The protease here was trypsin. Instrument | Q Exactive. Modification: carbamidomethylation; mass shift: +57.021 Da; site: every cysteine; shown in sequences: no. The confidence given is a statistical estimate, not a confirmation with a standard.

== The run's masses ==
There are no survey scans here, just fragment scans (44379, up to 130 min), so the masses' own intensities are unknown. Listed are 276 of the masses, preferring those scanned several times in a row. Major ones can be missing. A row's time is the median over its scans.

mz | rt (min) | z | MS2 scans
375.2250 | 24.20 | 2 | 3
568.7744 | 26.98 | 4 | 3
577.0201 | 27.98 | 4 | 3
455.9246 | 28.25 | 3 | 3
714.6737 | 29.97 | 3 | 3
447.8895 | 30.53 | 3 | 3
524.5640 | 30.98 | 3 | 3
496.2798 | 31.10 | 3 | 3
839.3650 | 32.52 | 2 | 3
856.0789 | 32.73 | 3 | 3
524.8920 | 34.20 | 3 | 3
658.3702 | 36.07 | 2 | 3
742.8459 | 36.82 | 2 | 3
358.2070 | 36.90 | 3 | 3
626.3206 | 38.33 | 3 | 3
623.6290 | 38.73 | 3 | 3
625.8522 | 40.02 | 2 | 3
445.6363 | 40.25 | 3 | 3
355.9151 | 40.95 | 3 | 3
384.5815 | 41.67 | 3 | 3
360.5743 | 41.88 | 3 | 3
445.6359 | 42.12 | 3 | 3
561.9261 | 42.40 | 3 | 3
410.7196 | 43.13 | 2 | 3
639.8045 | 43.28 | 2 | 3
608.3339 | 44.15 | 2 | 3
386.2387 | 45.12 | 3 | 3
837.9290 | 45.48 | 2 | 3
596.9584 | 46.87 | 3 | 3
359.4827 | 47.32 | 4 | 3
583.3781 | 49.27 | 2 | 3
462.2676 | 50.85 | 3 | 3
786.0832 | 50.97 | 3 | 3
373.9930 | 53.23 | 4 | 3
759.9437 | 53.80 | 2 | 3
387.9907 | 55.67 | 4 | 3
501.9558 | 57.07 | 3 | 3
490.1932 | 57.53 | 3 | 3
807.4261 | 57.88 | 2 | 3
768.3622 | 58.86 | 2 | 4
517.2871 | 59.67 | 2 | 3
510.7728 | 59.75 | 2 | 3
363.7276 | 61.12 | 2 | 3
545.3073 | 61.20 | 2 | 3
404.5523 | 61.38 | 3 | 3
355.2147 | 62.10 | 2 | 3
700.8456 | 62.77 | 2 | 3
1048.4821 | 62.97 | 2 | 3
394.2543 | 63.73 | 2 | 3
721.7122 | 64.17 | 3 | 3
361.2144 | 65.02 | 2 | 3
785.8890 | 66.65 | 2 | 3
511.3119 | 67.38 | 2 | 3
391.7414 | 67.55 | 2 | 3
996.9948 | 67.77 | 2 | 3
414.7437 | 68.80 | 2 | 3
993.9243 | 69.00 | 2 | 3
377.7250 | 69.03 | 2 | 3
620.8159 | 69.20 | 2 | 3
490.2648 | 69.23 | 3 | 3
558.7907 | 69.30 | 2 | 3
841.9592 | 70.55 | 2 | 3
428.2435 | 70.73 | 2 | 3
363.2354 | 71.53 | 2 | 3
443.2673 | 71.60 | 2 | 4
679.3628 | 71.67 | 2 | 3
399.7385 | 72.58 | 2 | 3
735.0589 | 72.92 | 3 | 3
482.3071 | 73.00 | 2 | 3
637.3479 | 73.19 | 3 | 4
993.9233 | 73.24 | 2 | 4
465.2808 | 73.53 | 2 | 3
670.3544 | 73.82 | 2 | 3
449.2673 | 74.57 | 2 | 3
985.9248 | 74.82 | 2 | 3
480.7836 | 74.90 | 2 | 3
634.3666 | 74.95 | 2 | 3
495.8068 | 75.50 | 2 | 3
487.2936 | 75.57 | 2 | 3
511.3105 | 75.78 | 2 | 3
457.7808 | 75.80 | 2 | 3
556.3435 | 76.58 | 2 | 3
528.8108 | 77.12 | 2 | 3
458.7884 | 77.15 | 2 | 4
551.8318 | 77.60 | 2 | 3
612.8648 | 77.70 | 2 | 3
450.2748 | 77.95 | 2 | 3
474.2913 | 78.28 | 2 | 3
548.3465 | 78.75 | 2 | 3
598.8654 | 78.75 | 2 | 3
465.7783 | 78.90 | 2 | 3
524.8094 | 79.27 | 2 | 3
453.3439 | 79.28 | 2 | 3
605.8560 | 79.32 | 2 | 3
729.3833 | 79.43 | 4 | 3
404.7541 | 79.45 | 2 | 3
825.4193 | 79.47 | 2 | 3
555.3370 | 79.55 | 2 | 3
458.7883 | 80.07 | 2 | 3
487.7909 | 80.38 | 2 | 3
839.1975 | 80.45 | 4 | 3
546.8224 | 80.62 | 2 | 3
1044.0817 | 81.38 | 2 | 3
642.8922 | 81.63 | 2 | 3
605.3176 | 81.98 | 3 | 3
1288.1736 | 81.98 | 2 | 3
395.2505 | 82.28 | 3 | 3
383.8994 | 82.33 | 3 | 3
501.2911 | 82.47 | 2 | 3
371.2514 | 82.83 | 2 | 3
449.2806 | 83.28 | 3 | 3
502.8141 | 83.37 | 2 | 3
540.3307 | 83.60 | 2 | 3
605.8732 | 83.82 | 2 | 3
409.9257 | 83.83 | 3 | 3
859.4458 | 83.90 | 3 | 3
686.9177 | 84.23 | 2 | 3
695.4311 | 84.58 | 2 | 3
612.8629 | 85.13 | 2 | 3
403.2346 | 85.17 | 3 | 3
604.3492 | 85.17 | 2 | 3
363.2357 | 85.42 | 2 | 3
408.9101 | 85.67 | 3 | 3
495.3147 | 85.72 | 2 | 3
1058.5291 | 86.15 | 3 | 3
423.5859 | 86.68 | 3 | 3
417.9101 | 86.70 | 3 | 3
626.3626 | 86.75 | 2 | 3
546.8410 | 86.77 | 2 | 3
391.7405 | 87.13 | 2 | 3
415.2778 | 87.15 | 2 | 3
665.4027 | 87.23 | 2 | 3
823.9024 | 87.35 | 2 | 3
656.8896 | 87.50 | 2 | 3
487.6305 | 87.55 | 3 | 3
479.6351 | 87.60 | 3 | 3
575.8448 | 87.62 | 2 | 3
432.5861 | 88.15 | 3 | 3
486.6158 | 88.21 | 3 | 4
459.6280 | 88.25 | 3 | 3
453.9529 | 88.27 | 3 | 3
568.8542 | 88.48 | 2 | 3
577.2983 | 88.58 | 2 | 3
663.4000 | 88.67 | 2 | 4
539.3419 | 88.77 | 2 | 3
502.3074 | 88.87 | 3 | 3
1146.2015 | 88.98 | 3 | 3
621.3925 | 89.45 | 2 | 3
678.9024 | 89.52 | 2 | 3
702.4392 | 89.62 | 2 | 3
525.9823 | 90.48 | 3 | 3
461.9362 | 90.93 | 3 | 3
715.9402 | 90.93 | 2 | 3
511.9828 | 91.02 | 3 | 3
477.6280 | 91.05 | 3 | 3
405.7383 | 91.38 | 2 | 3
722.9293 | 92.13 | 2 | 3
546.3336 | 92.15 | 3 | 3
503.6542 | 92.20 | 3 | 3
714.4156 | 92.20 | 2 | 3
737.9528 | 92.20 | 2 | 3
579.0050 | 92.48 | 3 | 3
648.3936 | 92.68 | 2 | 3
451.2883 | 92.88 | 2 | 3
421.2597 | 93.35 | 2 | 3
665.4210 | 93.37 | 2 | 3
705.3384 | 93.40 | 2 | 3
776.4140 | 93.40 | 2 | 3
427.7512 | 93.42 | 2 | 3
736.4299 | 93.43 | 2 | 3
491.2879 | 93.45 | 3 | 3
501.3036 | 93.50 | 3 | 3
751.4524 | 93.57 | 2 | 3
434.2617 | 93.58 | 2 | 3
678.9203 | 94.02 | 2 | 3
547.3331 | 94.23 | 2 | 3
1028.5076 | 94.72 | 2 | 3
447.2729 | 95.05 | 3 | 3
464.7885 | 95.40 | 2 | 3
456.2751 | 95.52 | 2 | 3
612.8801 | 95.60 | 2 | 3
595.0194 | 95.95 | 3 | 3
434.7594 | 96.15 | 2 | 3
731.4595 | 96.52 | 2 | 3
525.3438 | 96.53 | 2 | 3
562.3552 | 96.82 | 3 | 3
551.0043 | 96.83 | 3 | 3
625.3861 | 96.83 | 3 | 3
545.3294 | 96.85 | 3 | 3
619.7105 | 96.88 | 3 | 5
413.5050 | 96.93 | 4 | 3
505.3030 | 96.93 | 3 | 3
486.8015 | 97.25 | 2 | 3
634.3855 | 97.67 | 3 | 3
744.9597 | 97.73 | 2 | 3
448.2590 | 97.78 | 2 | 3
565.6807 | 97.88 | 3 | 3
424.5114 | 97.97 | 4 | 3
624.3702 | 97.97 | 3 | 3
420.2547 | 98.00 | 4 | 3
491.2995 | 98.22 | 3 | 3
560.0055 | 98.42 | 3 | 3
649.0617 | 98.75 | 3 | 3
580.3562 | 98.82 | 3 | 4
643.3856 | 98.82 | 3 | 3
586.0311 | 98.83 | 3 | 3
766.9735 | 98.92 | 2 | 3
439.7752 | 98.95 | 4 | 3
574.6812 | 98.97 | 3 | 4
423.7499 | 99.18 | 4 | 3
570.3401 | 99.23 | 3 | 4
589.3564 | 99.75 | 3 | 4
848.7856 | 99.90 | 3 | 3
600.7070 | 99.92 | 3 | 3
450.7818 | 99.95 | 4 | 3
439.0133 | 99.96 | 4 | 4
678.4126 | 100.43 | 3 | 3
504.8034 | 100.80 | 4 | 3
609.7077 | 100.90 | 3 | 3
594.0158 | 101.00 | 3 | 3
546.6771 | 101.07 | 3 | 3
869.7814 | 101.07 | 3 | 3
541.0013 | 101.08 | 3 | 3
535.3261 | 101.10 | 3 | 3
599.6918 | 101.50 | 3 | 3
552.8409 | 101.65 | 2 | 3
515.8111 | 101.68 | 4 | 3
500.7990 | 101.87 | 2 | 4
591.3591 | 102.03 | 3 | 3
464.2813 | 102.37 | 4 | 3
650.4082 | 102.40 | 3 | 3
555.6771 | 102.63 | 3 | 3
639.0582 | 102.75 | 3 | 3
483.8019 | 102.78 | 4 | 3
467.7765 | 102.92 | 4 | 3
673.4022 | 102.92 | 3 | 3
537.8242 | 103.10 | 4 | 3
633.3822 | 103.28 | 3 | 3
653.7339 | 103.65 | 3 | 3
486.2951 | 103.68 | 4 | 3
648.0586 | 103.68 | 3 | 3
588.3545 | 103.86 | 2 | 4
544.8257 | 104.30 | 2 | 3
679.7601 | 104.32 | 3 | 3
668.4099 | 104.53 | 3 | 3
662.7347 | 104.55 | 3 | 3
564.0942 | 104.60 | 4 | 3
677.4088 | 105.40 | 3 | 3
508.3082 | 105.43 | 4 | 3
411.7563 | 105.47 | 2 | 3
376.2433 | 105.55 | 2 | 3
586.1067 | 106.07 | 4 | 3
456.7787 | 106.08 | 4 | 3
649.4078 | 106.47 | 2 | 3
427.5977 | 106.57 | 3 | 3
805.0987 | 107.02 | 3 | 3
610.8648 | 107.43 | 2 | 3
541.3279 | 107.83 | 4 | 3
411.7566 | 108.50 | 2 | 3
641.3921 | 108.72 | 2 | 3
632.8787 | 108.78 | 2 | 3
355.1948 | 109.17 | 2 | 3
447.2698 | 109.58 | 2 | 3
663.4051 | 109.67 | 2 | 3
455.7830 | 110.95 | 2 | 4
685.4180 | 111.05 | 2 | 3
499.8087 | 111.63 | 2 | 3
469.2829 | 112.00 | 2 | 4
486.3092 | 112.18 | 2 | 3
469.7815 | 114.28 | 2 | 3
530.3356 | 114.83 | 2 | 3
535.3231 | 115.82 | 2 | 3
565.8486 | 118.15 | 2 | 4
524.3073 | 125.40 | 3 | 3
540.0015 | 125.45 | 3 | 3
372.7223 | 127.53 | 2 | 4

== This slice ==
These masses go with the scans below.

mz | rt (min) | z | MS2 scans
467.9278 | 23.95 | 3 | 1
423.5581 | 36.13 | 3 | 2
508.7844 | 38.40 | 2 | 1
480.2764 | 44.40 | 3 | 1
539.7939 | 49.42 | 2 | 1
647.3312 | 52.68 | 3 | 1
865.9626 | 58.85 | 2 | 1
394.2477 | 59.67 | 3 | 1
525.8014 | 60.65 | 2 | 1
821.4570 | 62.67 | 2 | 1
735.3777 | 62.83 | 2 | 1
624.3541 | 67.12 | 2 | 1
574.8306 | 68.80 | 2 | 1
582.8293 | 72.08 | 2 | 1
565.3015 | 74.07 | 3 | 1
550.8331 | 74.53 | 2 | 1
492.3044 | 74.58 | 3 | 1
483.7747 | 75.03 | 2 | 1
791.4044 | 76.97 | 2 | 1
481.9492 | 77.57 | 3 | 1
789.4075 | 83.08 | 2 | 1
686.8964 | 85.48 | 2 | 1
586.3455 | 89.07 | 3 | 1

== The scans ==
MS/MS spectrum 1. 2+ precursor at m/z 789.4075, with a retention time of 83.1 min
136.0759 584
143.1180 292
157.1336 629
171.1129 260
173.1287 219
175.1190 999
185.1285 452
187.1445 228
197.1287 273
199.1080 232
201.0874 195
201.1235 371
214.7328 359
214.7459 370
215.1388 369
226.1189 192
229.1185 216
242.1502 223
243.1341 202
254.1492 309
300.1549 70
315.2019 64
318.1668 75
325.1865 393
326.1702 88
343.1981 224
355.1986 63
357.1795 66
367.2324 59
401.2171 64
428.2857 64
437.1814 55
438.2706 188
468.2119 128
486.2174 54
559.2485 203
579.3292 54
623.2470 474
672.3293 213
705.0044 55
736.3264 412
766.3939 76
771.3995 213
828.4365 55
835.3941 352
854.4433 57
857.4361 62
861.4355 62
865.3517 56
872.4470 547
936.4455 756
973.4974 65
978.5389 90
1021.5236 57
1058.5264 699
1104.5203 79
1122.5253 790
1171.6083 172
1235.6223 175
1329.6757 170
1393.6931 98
Ions assigned:
175.12 → y1
437.18 → y3
623.25 → y5
736.33 → y6
835.39 → y7
936.45 → y8
1122.53 → y9
185.13 → b2
242.15 → b3
343.20 → b4
559.25 → y5-CH4SO
672.33 → y6-CH4SO
771.40 → y7-CH4SO
872.45 → y8-CH4SO
1058.53 → y9-CH4SO
1104.52 → y9-H2O
1171.61 → y10-CH4SO
1329.68 → y12-CH4SO
325.19 → b4-H2O
438.27 → b5-H2O
157.13 → a2
315.20 → a4
143.12 → IG-CO internal
171.11 → IG internal
173.13 → TV-CO internal
187.14 → TL-CO internal
197.13 → TL-H2O internal
201.12 → TV internal
215.14 → TL internal
300.15 → LGE internal
401.22 → TLW internal
Best candidate: AIGTLWTVLGEM(ox)DR
ID confidence: almost certain, 99%

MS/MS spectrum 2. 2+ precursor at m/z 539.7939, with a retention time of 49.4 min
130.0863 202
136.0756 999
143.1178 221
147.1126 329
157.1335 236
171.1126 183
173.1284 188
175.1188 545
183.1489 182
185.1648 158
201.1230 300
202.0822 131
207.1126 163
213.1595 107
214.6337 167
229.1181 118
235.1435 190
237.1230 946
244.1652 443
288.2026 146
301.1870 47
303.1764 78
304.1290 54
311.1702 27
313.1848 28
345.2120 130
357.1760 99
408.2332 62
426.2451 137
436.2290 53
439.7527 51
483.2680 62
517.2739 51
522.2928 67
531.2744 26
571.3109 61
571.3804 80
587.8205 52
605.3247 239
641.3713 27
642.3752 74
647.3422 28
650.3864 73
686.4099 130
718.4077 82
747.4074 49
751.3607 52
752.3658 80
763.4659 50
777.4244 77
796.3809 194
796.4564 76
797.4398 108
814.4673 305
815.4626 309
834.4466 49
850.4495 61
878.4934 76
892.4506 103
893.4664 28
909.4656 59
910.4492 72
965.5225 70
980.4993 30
Ions assigned:
147.11 → y1
244.17 → y2
345.21 → y3
571.38 → y5
686.41 → y6
814.47 → y7
130.09 → y1-NH3
796.46 → y7-H2O
797.44 → y7-NH3
237.12 → a2
531.27 → precursor-NH3^2
357.18 → QDL internal
136.08 → Imm-Y
Best candidate: TYQDLLTPK
ID confidence: highly likely, 95%

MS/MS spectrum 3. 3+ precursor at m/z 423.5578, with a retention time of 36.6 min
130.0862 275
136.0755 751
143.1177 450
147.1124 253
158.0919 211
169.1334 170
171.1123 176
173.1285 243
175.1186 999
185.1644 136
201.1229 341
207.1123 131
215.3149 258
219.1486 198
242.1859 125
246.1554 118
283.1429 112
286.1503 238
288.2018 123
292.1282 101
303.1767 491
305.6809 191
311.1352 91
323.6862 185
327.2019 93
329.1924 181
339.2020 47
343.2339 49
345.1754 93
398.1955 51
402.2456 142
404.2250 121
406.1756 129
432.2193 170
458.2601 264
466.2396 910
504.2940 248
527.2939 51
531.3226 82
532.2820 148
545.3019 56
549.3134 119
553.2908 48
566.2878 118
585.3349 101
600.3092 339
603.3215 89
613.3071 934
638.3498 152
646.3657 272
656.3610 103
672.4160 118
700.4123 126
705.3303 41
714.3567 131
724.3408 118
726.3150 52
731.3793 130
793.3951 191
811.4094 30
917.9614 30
Ions assigned:
175.12 → y1
303.18 → y2
466.24 → y3
613.31 → y4
714.36 → y5
811.41 → y6
242.19 → b2
343.23 → b3
458.26 → b4
656.36 → b6
158.09 → y1-NH3
286.15 → y2-NH3
793.40 → y6-H2O
638.35 → b6-H2O
292.13 → YQ internal
345.18 → KTD internal
136.08 → Imm-Y
Best candidate: LKTDPTFYQR
ID confidence: almost certain, 99%

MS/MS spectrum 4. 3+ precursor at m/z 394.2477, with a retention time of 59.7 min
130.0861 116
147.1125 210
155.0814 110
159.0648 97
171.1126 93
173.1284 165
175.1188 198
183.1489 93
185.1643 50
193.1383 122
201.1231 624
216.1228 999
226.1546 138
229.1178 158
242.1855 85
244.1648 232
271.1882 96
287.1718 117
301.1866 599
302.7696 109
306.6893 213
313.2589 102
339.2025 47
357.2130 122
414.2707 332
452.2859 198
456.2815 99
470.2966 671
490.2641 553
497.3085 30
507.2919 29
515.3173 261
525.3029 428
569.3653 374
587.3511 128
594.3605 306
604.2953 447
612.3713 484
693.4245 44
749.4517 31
Ions assigned:
147.11 → y1
244.16 → y2
301.19 → y3
414.27 → y4
515.32 → y5
612.37 → y6
306.69 → y6^2
229.12 → b2
357.21 → b3
470.30 → b4
569.37 → b5
130.09 → y1-NH3
226.15 → y2-H2O
497.31 → y5-H2O
594.36 → y6-H2O
693.42 → y7-H2O
339.20 → b3-H2O
452.29 → b4-H2O
749.45 → b7-H2O
201.12 → a2
155.08 → GP internal
171.11 → IG internal
242.19 → LK internal
Best candidate: DLKLVPTIGPK
ID confidence: almost certain, 99%

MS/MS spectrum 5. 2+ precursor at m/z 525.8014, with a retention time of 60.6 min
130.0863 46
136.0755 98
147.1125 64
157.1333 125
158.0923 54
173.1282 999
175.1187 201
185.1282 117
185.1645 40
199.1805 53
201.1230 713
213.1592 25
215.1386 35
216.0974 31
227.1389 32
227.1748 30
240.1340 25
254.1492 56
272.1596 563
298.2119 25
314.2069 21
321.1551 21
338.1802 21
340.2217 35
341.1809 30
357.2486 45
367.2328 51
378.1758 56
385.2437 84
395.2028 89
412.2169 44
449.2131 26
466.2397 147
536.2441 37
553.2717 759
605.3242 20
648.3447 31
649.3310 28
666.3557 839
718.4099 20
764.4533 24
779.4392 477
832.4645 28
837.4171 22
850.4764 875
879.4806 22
Ions assigned:
175.12 → y1
338.18 → y2
395.20 → y3
466.24 → y4
553.27 → y5
666.36 → y6
779.44 → y7
850.48 → y8
201.12 → b2
272.16 → b3
385.24 → b4
158.09 → y1-NH3
321.16 → y2-NH3
378.18 → y3-NH3
449.21 → y4-NH3
536.24 → y5-NH3
648.34 → y6-H2O
649.33 → y6-NH3
832.46 → y8-H2O
254.15 → b3-H2O
367.23 → b4-H2O
173.13 → a2
357.25 → a4
157.13 → LA-CO internal
185.13 → LA internal
199.18 → LL-CO internal
216.10 → SAG internal
227.17 → LL internal
298.21 → LAL internal
314.21 → LLS internal
136.08 → Imm-Y
Best candidate: SLALLSAGYR
ID confidence: almost certain, 99%

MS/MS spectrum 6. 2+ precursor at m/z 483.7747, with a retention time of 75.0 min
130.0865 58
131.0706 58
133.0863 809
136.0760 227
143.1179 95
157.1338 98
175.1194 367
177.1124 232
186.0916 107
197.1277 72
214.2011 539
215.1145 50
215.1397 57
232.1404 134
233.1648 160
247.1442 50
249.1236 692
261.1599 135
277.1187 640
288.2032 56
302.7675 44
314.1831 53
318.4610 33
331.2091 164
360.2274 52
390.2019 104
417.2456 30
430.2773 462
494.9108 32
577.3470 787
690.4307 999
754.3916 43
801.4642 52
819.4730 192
Ions assigned:
175.12 → y1
232.14 → y2
331.21 → y3
430.28 → y4
577.35 → y5
690.43 → y6
819.47 → y7
277.12 → b2
390.20 → b3
215.11 → y2-NH3
314.18 → y3-NH3
801.46 → y7-H2O
249.12 → a2
233.16 → LF-CO internal
247.14 → FV internal
261.16 → LF internal
360.23 → LFV internal
Best candidate: FELFVVGR
ID confidence: almost certain, 99%

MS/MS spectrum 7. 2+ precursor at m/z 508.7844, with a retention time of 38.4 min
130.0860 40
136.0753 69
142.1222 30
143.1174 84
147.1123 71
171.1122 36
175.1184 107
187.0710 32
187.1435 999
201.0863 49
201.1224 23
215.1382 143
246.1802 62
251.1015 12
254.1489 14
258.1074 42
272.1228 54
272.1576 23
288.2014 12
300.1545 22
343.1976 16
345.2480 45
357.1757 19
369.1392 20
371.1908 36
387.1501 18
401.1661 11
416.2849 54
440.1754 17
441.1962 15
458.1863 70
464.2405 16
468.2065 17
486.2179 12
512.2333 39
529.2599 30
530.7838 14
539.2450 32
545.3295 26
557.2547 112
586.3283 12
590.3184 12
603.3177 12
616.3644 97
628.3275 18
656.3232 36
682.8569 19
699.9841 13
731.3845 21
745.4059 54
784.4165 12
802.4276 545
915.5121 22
Ions assigned:
147.11 → y1
246.18 → y2
345.25 → y3
416.28 → y4
545.33 → y5
616.36 → y6
745.41 → y7
802.43 → y8
915.51 → y9
215.14 → b2
272.16 → b3
130.09 → y1-NH3
784.42 → y8-H2O
254.15 → b3-H2O
187.14 → a2
143.12 → LG-CO internal
171.11 → LG internal
187.07 → GE internal
201.09 → EA internal
258.11 → GEA internal
272.12 → AEA internal
300.15 → LGE internal
371.19 → LGEA internal
387.15 → GEAE internal
401.17 → EAEA internal
Best candidate: TLGEAEAVVK
ID confidence: almost certain, 99%

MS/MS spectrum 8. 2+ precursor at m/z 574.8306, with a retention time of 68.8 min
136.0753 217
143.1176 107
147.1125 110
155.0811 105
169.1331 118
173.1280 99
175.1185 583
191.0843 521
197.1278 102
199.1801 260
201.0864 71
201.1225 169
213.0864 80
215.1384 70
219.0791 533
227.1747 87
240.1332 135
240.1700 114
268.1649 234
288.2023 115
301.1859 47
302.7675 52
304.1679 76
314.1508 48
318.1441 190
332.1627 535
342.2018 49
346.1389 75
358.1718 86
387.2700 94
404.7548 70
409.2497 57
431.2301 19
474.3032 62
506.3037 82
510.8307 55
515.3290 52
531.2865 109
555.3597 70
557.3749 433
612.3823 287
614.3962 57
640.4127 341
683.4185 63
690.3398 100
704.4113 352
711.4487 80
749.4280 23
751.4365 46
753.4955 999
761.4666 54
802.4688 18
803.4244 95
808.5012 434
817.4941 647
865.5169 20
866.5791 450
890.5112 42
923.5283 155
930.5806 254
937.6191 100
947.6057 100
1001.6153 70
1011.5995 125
Ions assigned:
175.12 → y1
288.20 → y2
387.27 → y3
557.37 → y5
704.41 → y6
817.49 → y7
409.25 → y7^2
930.58 → y8
1001.62 → y9
219.08 → b2
332.16 → b3
640.41 → y6-CH4SO
753.50 → y7-CH4SO
866.58 → y8-CH4SO
937.62 → y9-CH4SO
155.08 → b2-CH4SO
268.16 → b3-CH4SO
314.15 → b3-H2O
191.08 → a2
304.17 → a3
431.23 → ILM(ox)G internal
Best candidate: M(ox)AILM(ox)GLVIR
ID confidence: almost certain, 99%

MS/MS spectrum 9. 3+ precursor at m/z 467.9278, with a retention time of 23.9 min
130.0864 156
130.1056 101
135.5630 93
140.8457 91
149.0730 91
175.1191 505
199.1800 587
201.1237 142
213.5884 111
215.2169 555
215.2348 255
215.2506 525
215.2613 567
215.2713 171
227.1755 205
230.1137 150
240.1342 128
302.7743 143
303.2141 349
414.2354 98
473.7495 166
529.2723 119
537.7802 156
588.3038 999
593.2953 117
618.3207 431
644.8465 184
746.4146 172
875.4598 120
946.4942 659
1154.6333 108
Ions assigned:
175.12 → y1
303.21 → y2
618.32 → y5
746.41 → y6
875.46 → y7
946.49 → y8
473.75 → y8^2
537.78 → y9^2
588.30 → y10^2
644.85 → y11^2
227.18 → b2
529.27 → y9-NH3^2
199.18 → a2
230.11 → TQ internal
414.24 → LTQA internal
Best candidate: LLTQAEKDAEKR
ID confidence: almost certain, 99%

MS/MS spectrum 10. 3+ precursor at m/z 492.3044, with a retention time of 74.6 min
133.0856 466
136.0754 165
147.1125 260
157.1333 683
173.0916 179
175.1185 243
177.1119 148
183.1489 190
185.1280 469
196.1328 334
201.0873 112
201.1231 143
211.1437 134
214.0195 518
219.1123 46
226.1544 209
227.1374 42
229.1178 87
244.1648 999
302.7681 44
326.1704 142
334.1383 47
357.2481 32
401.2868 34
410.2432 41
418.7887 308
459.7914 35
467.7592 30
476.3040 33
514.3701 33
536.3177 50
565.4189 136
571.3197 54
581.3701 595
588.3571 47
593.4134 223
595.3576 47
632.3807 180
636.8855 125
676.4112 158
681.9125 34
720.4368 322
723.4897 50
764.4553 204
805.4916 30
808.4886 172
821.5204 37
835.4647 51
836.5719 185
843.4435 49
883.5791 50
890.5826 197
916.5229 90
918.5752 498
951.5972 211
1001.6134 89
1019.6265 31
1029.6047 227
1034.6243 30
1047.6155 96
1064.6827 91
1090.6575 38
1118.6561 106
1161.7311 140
Ions assigned:
147.11 → y1
244.16 → y2
357.25 → y3
723.49 → y6
836.57 → y7
418.79 → y7^2
951.60 → y8
476.30 → y8^2
1064.68 → y9
1161.73 → y10
581.37 → y10^2
185.13 → b2
1118.66 → b10
226.15 → y2-H2O
227.14 → y2-NH3
636.89 → y11-H2O^2
157.13 → a2
1090.66 → a10
326.17 → PLD internal
595.36 → PLDIR internal
Best candidate: LAEPLDIRPLLPK
ID confidence: almost certain, 99%

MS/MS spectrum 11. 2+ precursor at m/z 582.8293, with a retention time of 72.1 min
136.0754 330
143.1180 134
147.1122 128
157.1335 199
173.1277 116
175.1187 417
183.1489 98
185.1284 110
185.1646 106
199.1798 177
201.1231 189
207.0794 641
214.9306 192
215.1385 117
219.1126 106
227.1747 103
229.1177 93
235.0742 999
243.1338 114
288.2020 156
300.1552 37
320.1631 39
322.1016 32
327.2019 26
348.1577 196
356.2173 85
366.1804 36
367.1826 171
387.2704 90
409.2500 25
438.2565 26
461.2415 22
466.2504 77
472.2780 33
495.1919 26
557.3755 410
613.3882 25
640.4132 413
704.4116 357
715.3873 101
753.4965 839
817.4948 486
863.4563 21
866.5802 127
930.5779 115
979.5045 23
Against scan 8, this peptide measures about 16.00 Da heavier. Recurring here: scan 8's y1, y2, y3, y5, y6, y7, y7^2 and y8. Moved by the same mass: scan 8's b2 to 235.07, b3 to 348.16.
Ions assigned:
175.12 → y1
288.20 → y2
387.27 → y3
557.38 → y5
704.41 → y6
817.49 → y7
409.25 → y7^2
930.58 → y8
235.07 → b2
348.16 → b3
461.24 → b4
640.41 → y6-CH4SO
753.50 → y7-CH4SO
866.58 → y8-CH4SO
207.08 → a2
320.16 → a3
157.13 → AI-CO internal
185.13 → AI internal
199.18 → IL-CO internal
227.17 → IL internal
Best candidate: M(diox)AILM(ox)GLVIR
ID confidence: highly likely, 85%
Runners-up: other, less likely, 15%

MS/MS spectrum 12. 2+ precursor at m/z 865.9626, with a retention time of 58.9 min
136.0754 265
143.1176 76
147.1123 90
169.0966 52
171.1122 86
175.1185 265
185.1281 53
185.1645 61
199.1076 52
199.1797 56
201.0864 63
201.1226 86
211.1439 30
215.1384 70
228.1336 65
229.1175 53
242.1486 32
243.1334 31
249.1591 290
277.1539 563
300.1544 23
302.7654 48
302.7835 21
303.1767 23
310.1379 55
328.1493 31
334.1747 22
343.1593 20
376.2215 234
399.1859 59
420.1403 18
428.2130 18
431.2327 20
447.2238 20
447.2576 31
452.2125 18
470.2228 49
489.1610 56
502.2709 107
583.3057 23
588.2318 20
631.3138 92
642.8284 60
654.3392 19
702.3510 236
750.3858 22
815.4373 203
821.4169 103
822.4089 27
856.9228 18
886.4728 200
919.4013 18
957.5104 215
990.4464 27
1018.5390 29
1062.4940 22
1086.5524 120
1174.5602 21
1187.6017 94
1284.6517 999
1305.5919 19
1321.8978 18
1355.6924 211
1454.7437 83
Ions assigned:
175.12 → y1
303.18 → y2
431.23 → y3
502.27 → y4
631.31 → y5
702.35 → y6
815.44 → y7
886.47 → y8
957.51 → y9
1086.55 → y10
1187.60 → y11
1284.65 → y12
642.83 → y12^2
1355.69 → y13
1454.74 → y14
277.15 → b2
376.22 → b3
447.26 → b4
249.16 → a2
143.12 → VA-CO internal
169.10 → AP internal
171.11 → VA internal
185.13 → AL internal
199.11 → PT internal
201.09 → EA internal
310.14 → PTE-H2O internal
328.15 → PTE internal
334.17 → YVA internal
399.19 → APTE internal
470.22 → PTEAA internal
583.31 → PTEAAL internal
136.08 → Imm-Y
Best candidate: LYVAPTEAALAEAQQR
ID confidence: almost certain, 99%

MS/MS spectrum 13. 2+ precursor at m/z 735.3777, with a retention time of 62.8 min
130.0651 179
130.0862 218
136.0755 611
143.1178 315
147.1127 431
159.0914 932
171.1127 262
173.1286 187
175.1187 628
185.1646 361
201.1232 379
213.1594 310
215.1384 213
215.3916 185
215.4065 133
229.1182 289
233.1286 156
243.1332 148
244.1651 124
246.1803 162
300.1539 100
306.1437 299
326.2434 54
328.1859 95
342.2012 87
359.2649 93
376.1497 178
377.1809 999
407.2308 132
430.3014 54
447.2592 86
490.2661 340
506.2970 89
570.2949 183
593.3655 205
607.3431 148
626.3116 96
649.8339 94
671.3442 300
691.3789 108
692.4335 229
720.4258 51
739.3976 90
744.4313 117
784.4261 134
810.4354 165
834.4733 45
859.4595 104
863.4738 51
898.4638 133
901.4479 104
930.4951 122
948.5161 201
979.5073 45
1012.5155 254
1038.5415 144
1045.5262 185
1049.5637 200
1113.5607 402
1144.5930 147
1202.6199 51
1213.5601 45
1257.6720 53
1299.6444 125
Ions assigned:
147.11 → y1
407.23 → y3
570.29 → y4
671.34 → y5
784.43 → y6
898.46 → y7
1012.52 → y8
1113.56 → y9
1299.64 → y10
171.11 → b2
130.09 → y1-NH3
506.30 → y4-CH4SO
607.34 → y5-CH4SO
720.43 → y6-CH4SO
834.47 → y7-CH4SO
948.52 → y8-CH4SO
1049.56 → y9-CH4SO
143.12 → a2
136.08 → Imm-Y
159.09 → Imm-W
Best candidate: VAWTNNLTYM(ox)IK
ID confidence: almost certain, 99%

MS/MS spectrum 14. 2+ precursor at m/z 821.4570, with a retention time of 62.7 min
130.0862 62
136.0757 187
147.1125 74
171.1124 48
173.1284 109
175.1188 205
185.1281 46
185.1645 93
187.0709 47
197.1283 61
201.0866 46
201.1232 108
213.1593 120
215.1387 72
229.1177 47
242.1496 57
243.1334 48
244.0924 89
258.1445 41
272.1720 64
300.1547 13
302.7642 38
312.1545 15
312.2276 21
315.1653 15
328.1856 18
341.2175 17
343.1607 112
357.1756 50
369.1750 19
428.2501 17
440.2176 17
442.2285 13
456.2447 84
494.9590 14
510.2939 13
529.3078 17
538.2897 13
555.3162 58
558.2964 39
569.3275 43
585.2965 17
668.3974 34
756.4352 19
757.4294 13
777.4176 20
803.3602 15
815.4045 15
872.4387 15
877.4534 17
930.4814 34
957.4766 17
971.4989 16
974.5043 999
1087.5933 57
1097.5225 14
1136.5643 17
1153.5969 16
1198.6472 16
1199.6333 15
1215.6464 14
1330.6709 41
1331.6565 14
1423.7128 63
Ions assigned:
175.12 → y1
558.30 → y5
877.45 → y8
974.50 → y9
1087.59 → y10
1215.65 → y11
1330.67 → y12
213.16 → b2
312.23 → b3
555.32 → b5
668.40 → b6
957.48 → y9-NH3
538.29 → b5-NH3
185.16 → a2
173.13 → VT-CO internal
201.12 → VT internal
242.15 → QI internal
244.09 → DQ internal
328.19 → LVD internal
343.16 → VDQ internal
357.18 → DQI internal
456.24 → LVDQ internal
136.08 → Imm-Y
Best candidate: VLVDQIPGYVTPQGR
ID confidence: almost certain, 99%

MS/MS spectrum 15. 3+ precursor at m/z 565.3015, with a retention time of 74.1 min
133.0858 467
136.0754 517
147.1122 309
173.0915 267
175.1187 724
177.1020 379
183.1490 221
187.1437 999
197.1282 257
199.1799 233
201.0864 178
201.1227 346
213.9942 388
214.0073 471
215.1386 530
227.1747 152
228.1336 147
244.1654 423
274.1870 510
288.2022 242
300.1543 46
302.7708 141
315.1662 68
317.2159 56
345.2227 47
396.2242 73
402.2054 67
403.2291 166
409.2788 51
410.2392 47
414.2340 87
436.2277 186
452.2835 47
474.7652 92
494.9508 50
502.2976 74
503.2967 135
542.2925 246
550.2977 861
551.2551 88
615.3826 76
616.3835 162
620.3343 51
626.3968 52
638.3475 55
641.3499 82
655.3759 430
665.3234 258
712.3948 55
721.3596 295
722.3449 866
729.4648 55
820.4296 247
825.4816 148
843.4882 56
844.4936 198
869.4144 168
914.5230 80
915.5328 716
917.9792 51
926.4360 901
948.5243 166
Ions assigned:
175.12 → y1
274.19 → y2
403.23 → y3
550.30 → y4
665.32 → y5
722.34 → y6
869.41 → y7
926.44 → y8
315.17 → b3
414.23 → b4
542.29 → b5
655.38 → b6
825.48 → b8
396.22 → b4-H2O
638.35 → b6-NH3
Best candidate: GEKVQLIGFGN(deam)FEVR
ID confidence: almost certain, 99%

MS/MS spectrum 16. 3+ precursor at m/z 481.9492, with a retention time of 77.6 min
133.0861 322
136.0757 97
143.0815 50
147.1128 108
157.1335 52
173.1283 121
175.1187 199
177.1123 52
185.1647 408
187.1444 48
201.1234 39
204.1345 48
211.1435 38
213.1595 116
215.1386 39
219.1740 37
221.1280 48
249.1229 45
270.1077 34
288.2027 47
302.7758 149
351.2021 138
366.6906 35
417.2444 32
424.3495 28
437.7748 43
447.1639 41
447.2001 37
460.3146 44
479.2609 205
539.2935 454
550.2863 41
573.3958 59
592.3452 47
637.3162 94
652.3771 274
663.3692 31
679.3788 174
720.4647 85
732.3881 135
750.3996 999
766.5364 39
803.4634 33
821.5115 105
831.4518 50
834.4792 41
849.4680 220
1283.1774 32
Ions assigned:
147.11 → y1
204.13 → y2
351.20 → y3
479.26 → y5
592.35 → y6
679.38 → y7
539.29 → b5
652.38 → b6
175.12 → b3-H2O^2
834.48 → b8-H2O
270.11 → PGD internal
Best candidate: LRPGDILSLGAFGK
ID confidence: almost certain, 99%

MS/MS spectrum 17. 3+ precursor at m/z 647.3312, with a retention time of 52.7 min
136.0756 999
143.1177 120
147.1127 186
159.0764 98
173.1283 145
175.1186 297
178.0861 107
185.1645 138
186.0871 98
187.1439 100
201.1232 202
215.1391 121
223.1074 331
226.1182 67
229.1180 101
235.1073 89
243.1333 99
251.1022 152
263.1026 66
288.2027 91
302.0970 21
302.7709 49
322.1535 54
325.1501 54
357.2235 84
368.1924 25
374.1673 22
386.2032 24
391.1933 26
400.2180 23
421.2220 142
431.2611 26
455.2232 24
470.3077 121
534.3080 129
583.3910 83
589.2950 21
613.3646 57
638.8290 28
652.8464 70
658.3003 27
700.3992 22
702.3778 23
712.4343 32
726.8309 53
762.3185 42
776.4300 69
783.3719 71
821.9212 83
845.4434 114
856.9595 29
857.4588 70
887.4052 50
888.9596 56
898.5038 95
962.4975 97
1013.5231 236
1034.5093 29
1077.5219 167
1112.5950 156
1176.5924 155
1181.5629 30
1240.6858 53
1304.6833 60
Ions assigned:
175.12 → y1
322.15 → y2
421.22 → y3
534.31 → y4
776.43 → y6
962.50 → y8
1077.52 → y9
1176.59 → y10
1304.68 → y11
652.85 → y11^2
702.38 → y12^2
845.44 → y15^2
888.96 → y16^2
251.10 → b2
357.22 → y3-CH4SO
470.31 → y4-CH4SO
583.39 → y5-CH4SO
712.43 → y6-CH4SO
1013.52 → y9-CH4SO
1112.60 → y10-CH4SO
1240.69 → y11-CH4SO
856.96 → y16-CH4SO^2
223.11 → a2
173.13 → TV-CO internal
186.09 → GQ internal
201.12 → TV internal
215.14 → EL-CO internal
243.13 → EL internal
302.10 → DGE internal
374.17 → SGQT internal
386.20 → GQTV internal
400.22 → KVDG internal
136.08 → Imm-Y
Best candidate: YSGQTVKVDGEELLVM(ox)R
ID confidence: almost certain, 99%

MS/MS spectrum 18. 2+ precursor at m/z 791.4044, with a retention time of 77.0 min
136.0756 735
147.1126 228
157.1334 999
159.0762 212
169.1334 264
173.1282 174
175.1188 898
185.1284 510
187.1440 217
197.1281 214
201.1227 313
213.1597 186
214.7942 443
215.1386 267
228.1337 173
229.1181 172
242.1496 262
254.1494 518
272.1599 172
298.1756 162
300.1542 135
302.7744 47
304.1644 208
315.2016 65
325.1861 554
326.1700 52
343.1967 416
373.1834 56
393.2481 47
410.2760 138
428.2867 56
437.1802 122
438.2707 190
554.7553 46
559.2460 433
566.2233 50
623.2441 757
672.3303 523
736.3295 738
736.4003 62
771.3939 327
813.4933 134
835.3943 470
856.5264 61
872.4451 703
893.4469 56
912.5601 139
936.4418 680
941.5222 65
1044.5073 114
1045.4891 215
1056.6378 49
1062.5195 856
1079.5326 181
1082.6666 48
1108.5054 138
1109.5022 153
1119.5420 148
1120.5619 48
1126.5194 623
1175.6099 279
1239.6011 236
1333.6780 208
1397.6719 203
Relative to scan 1, the neutral mass is about 3.99 Da heavier. Recurring here: that scan's b3, b4, y1, y3, y5, y6, y7 and y8. Moved by the same mass: scan 1's y9 to 1126.52.
Ions assigned:
175.12 → y1
437.18 → y3
566.22 → y4
623.24 → y5
736.33 → y6
835.39 → y7
936.44 → y8
1126.52 → y9
1239.60 → y10
1397.67 → y12
185.13 → b2
242.15 → b3
343.20 → b4
373.18 → y3-CH4SO
559.25 → y5-CH4SO
672.33 → y6-CH4SO
771.39 → y7-CH4SO
872.45 → y8-CH4SO
1062.52 → y9-CH4SO
1108.51 → y9-H2O
554.76 → y9-H2O^2
1175.61 → y10-CH4SO
1333.68 → y12-CH4SO
325.19 → b4-H2O
438.27 → b5-H2O
157.13 → a2
315.20 → a4
159.08 → GT internal
173.13 → TV-CO internal
187.14 → TL-CO internal
197.13 → TL-H2O internal
201.12 → TV internal
213.16 → VL internal
215.14 → TL internal
254.15 → IGT-H2O internal
272.16 → IGT internal
300.15 → LGE internal
304.16 → LW(kyn) internal
1109.50 → y9-H2O+i
Best candidate: AIGTLW(kyn)TVLGEM(ox)DR
ID confidence: highly likely, 90%

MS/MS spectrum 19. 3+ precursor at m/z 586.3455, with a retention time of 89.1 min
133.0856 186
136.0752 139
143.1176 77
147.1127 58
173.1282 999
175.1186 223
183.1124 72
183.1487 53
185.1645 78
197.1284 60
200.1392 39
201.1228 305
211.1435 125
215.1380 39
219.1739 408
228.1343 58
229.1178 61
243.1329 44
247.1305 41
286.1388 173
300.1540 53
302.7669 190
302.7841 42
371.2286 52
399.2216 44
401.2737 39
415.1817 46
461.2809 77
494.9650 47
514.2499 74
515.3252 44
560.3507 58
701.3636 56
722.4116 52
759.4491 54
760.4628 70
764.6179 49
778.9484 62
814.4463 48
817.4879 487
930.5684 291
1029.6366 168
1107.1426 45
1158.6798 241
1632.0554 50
Ions assigned:
147.11 → y1
461.28 → y4
560.35 → y5
760.46 → y7
817.49 → y8
930.57 → y9
1029.64 → y10
515.33 → y10^2
1158.68 → y11
722.41 → y14^2
778.95 → y15^2
201.12 → b2
183.11 → b2-H2O
173.13 → a2
215.14 → IQ(deam)-CO internal
229.12 → LD internal
243.13 → IQ(deam) internal
286.14 → LDG internal
300.15 → GIQ(deam) internal
371.23 → IGSL internal
399.22 → LDGI internal
415.18 → DGIQ(deam) internal
Best candidate: TVLDGIQ(deam)VIGSLVGTRK
ID confidence: almost certain, 99%

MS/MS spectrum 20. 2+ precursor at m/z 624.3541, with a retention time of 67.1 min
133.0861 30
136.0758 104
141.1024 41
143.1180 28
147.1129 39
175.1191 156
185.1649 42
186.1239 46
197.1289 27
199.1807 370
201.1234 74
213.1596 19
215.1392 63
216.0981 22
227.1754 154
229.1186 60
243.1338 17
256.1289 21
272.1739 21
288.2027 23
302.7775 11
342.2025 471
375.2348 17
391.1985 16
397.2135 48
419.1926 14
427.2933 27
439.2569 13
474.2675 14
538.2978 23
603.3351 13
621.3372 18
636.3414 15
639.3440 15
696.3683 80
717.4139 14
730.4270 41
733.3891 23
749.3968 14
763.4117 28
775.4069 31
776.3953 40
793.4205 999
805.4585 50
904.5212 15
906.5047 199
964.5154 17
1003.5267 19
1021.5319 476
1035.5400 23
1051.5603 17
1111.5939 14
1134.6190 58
Ions assigned:
175.12 → y1
288.20 → y2
375.23 → y3
538.30 → y4
639.34 → y5
696.37 → y6
793.42 → y7
397.21 → y7^2
906.50 → y8
1021.53 → y9
1134.62 → y10
227.18 → b2
342.20 → b3
621.34 → y5-H2O
775.41 → y7-H2O
776.40 → y7-NH3
1003.53 → y9-H2O
199.18 → a2
201.12 → SL internal
229.12 → ID internal
256.13 → PGT internal
419.19 → PGTY internal
439.26 → IDLP internal
136.08 → Imm-Y
Best candidate: LIDLPGTYSLR
ID confidence: almost certain, 99%

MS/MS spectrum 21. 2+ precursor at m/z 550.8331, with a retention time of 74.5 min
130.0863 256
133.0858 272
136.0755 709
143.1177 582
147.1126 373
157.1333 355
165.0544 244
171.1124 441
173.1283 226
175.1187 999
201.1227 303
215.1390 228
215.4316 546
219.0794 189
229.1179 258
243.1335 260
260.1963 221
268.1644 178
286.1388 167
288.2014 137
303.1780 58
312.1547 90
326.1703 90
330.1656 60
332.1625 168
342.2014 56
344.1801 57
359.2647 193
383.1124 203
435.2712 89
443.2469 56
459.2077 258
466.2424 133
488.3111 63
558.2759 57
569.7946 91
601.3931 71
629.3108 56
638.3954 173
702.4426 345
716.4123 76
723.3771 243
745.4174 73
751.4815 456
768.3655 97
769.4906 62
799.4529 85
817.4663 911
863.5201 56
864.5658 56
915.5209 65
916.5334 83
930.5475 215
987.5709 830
Ions assigned:
147.11 → y1
260.20 → y2
359.26 → y3
488.31 → y4
601.39 → y5
702.44 → y6
817.47 → y7
930.55 → y8
987.57 → y9
171.11 → b2
130.09 → y1-NH3
799.45 → y7-H2O
143.12 → a2
286.14 → GID internal
312.15 → IDT-H2O internal
326.17 → TLE-H2O internal
330.17 → IDT internal
342.20 → LEV internal
344.18 → TLE internal
443.25 → IDTL internal
459.21 → DTLE internal
Best candidate: LGIDTLEVLK
ID confidence: almost certain, 99%

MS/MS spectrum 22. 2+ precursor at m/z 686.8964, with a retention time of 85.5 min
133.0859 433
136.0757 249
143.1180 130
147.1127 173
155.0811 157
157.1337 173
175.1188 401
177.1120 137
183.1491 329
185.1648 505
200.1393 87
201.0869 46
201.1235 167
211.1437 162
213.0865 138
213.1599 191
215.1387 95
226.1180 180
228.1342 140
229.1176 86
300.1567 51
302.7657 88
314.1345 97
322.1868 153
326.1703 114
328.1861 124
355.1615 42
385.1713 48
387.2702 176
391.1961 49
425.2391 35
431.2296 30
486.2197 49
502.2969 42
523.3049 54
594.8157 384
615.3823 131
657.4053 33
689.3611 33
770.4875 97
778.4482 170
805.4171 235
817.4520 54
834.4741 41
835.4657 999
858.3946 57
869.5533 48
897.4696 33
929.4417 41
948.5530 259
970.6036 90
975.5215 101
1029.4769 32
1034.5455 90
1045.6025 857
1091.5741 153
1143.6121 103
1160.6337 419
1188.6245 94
Ions assigned:
175.12 → y1
387.27 → y3
502.30 → y4
615.38 → y5
778.45 → y6
835.47 → y7
948.55 → y8
1045.60 → y9
523.30 → y9^2
1160.63 → y10
213.16 → b2
328.19 → b3
425.24 → b4
817.45 → y7-H2O
1143.61 → y10-NH3
185.16 → a2
183.15 → PI-CO internal
201.12 → ID-CO internal
211.14 → PI internal
213.09 → DP internal
229.12 → ID internal
326.17 → DPI internal
431.23 → PIGY internal
136.08 → Imm-Y
Best candidate: IVDPIGYIDIVR
ID confidence: almost certain, 99%

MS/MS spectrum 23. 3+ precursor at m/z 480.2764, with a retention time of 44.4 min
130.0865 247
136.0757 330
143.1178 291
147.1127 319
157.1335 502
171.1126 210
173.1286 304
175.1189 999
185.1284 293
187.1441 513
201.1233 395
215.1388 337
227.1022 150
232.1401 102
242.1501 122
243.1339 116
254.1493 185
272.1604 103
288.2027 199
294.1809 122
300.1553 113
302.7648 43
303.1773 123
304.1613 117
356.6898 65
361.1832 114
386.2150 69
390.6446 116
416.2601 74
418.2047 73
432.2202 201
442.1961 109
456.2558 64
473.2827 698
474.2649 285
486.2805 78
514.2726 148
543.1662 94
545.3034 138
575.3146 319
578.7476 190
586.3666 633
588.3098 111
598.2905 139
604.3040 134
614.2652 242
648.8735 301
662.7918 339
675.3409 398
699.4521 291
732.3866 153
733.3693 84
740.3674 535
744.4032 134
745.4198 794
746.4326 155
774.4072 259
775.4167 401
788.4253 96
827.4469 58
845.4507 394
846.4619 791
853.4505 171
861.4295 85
Ions assigned:
175.12 → y1
288.20 → y2
416.26 → y3
473.28 → y4
586.37 → y5
699.45 → y6
386.22 → b4
514.27 → b5
740.37 → b7
853.45 → b8
456.26 → y4-NH3
486.28 → a5
Best candidate: SAARQPEIIGQLR
ID confidence: almost certain, 99%

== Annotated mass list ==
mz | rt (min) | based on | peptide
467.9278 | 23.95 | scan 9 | LLTQAEKDAEKR
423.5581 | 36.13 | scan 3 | LKTDPTFYQR
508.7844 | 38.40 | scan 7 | TLGEAEAVVK
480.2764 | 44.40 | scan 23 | SAARQPEIIGQLR
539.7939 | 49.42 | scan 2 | TYQDLLTPK
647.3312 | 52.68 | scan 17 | YSGQTVKVDGEELLVM(ox)R
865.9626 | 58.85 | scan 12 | LYVAPTEAALAEAQQR
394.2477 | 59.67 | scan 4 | DLKLVPTIGPK
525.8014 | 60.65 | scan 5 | SLALLSAGYR
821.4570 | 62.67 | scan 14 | VLVDQIPGYVTPQGR
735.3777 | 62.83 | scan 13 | VAWTNNLTYM(ox)IK
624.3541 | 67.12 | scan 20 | LIDLPGTYSLR
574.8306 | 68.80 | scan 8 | M(ox)AILM(ox)GLVIR
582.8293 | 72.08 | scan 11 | M(diox)AILM(ox)GLVIR
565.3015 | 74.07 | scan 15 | GEKVQLIGFGN(deam)FEVR
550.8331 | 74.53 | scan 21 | LGIDTLEVLK
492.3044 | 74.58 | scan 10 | LAEPLDIRPLLPK
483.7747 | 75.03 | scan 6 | FELFVVGR
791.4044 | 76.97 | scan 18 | AIGTLW(kyn)TVLGEM(ox)DR
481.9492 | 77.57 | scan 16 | LRPGDILSLGAFGK
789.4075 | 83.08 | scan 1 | AIGTLWTVLGEM(ox)DR
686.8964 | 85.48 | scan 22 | IVDPIGYIDIVR
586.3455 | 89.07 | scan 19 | TVLDGIQ(deam)VIGSLVGTRK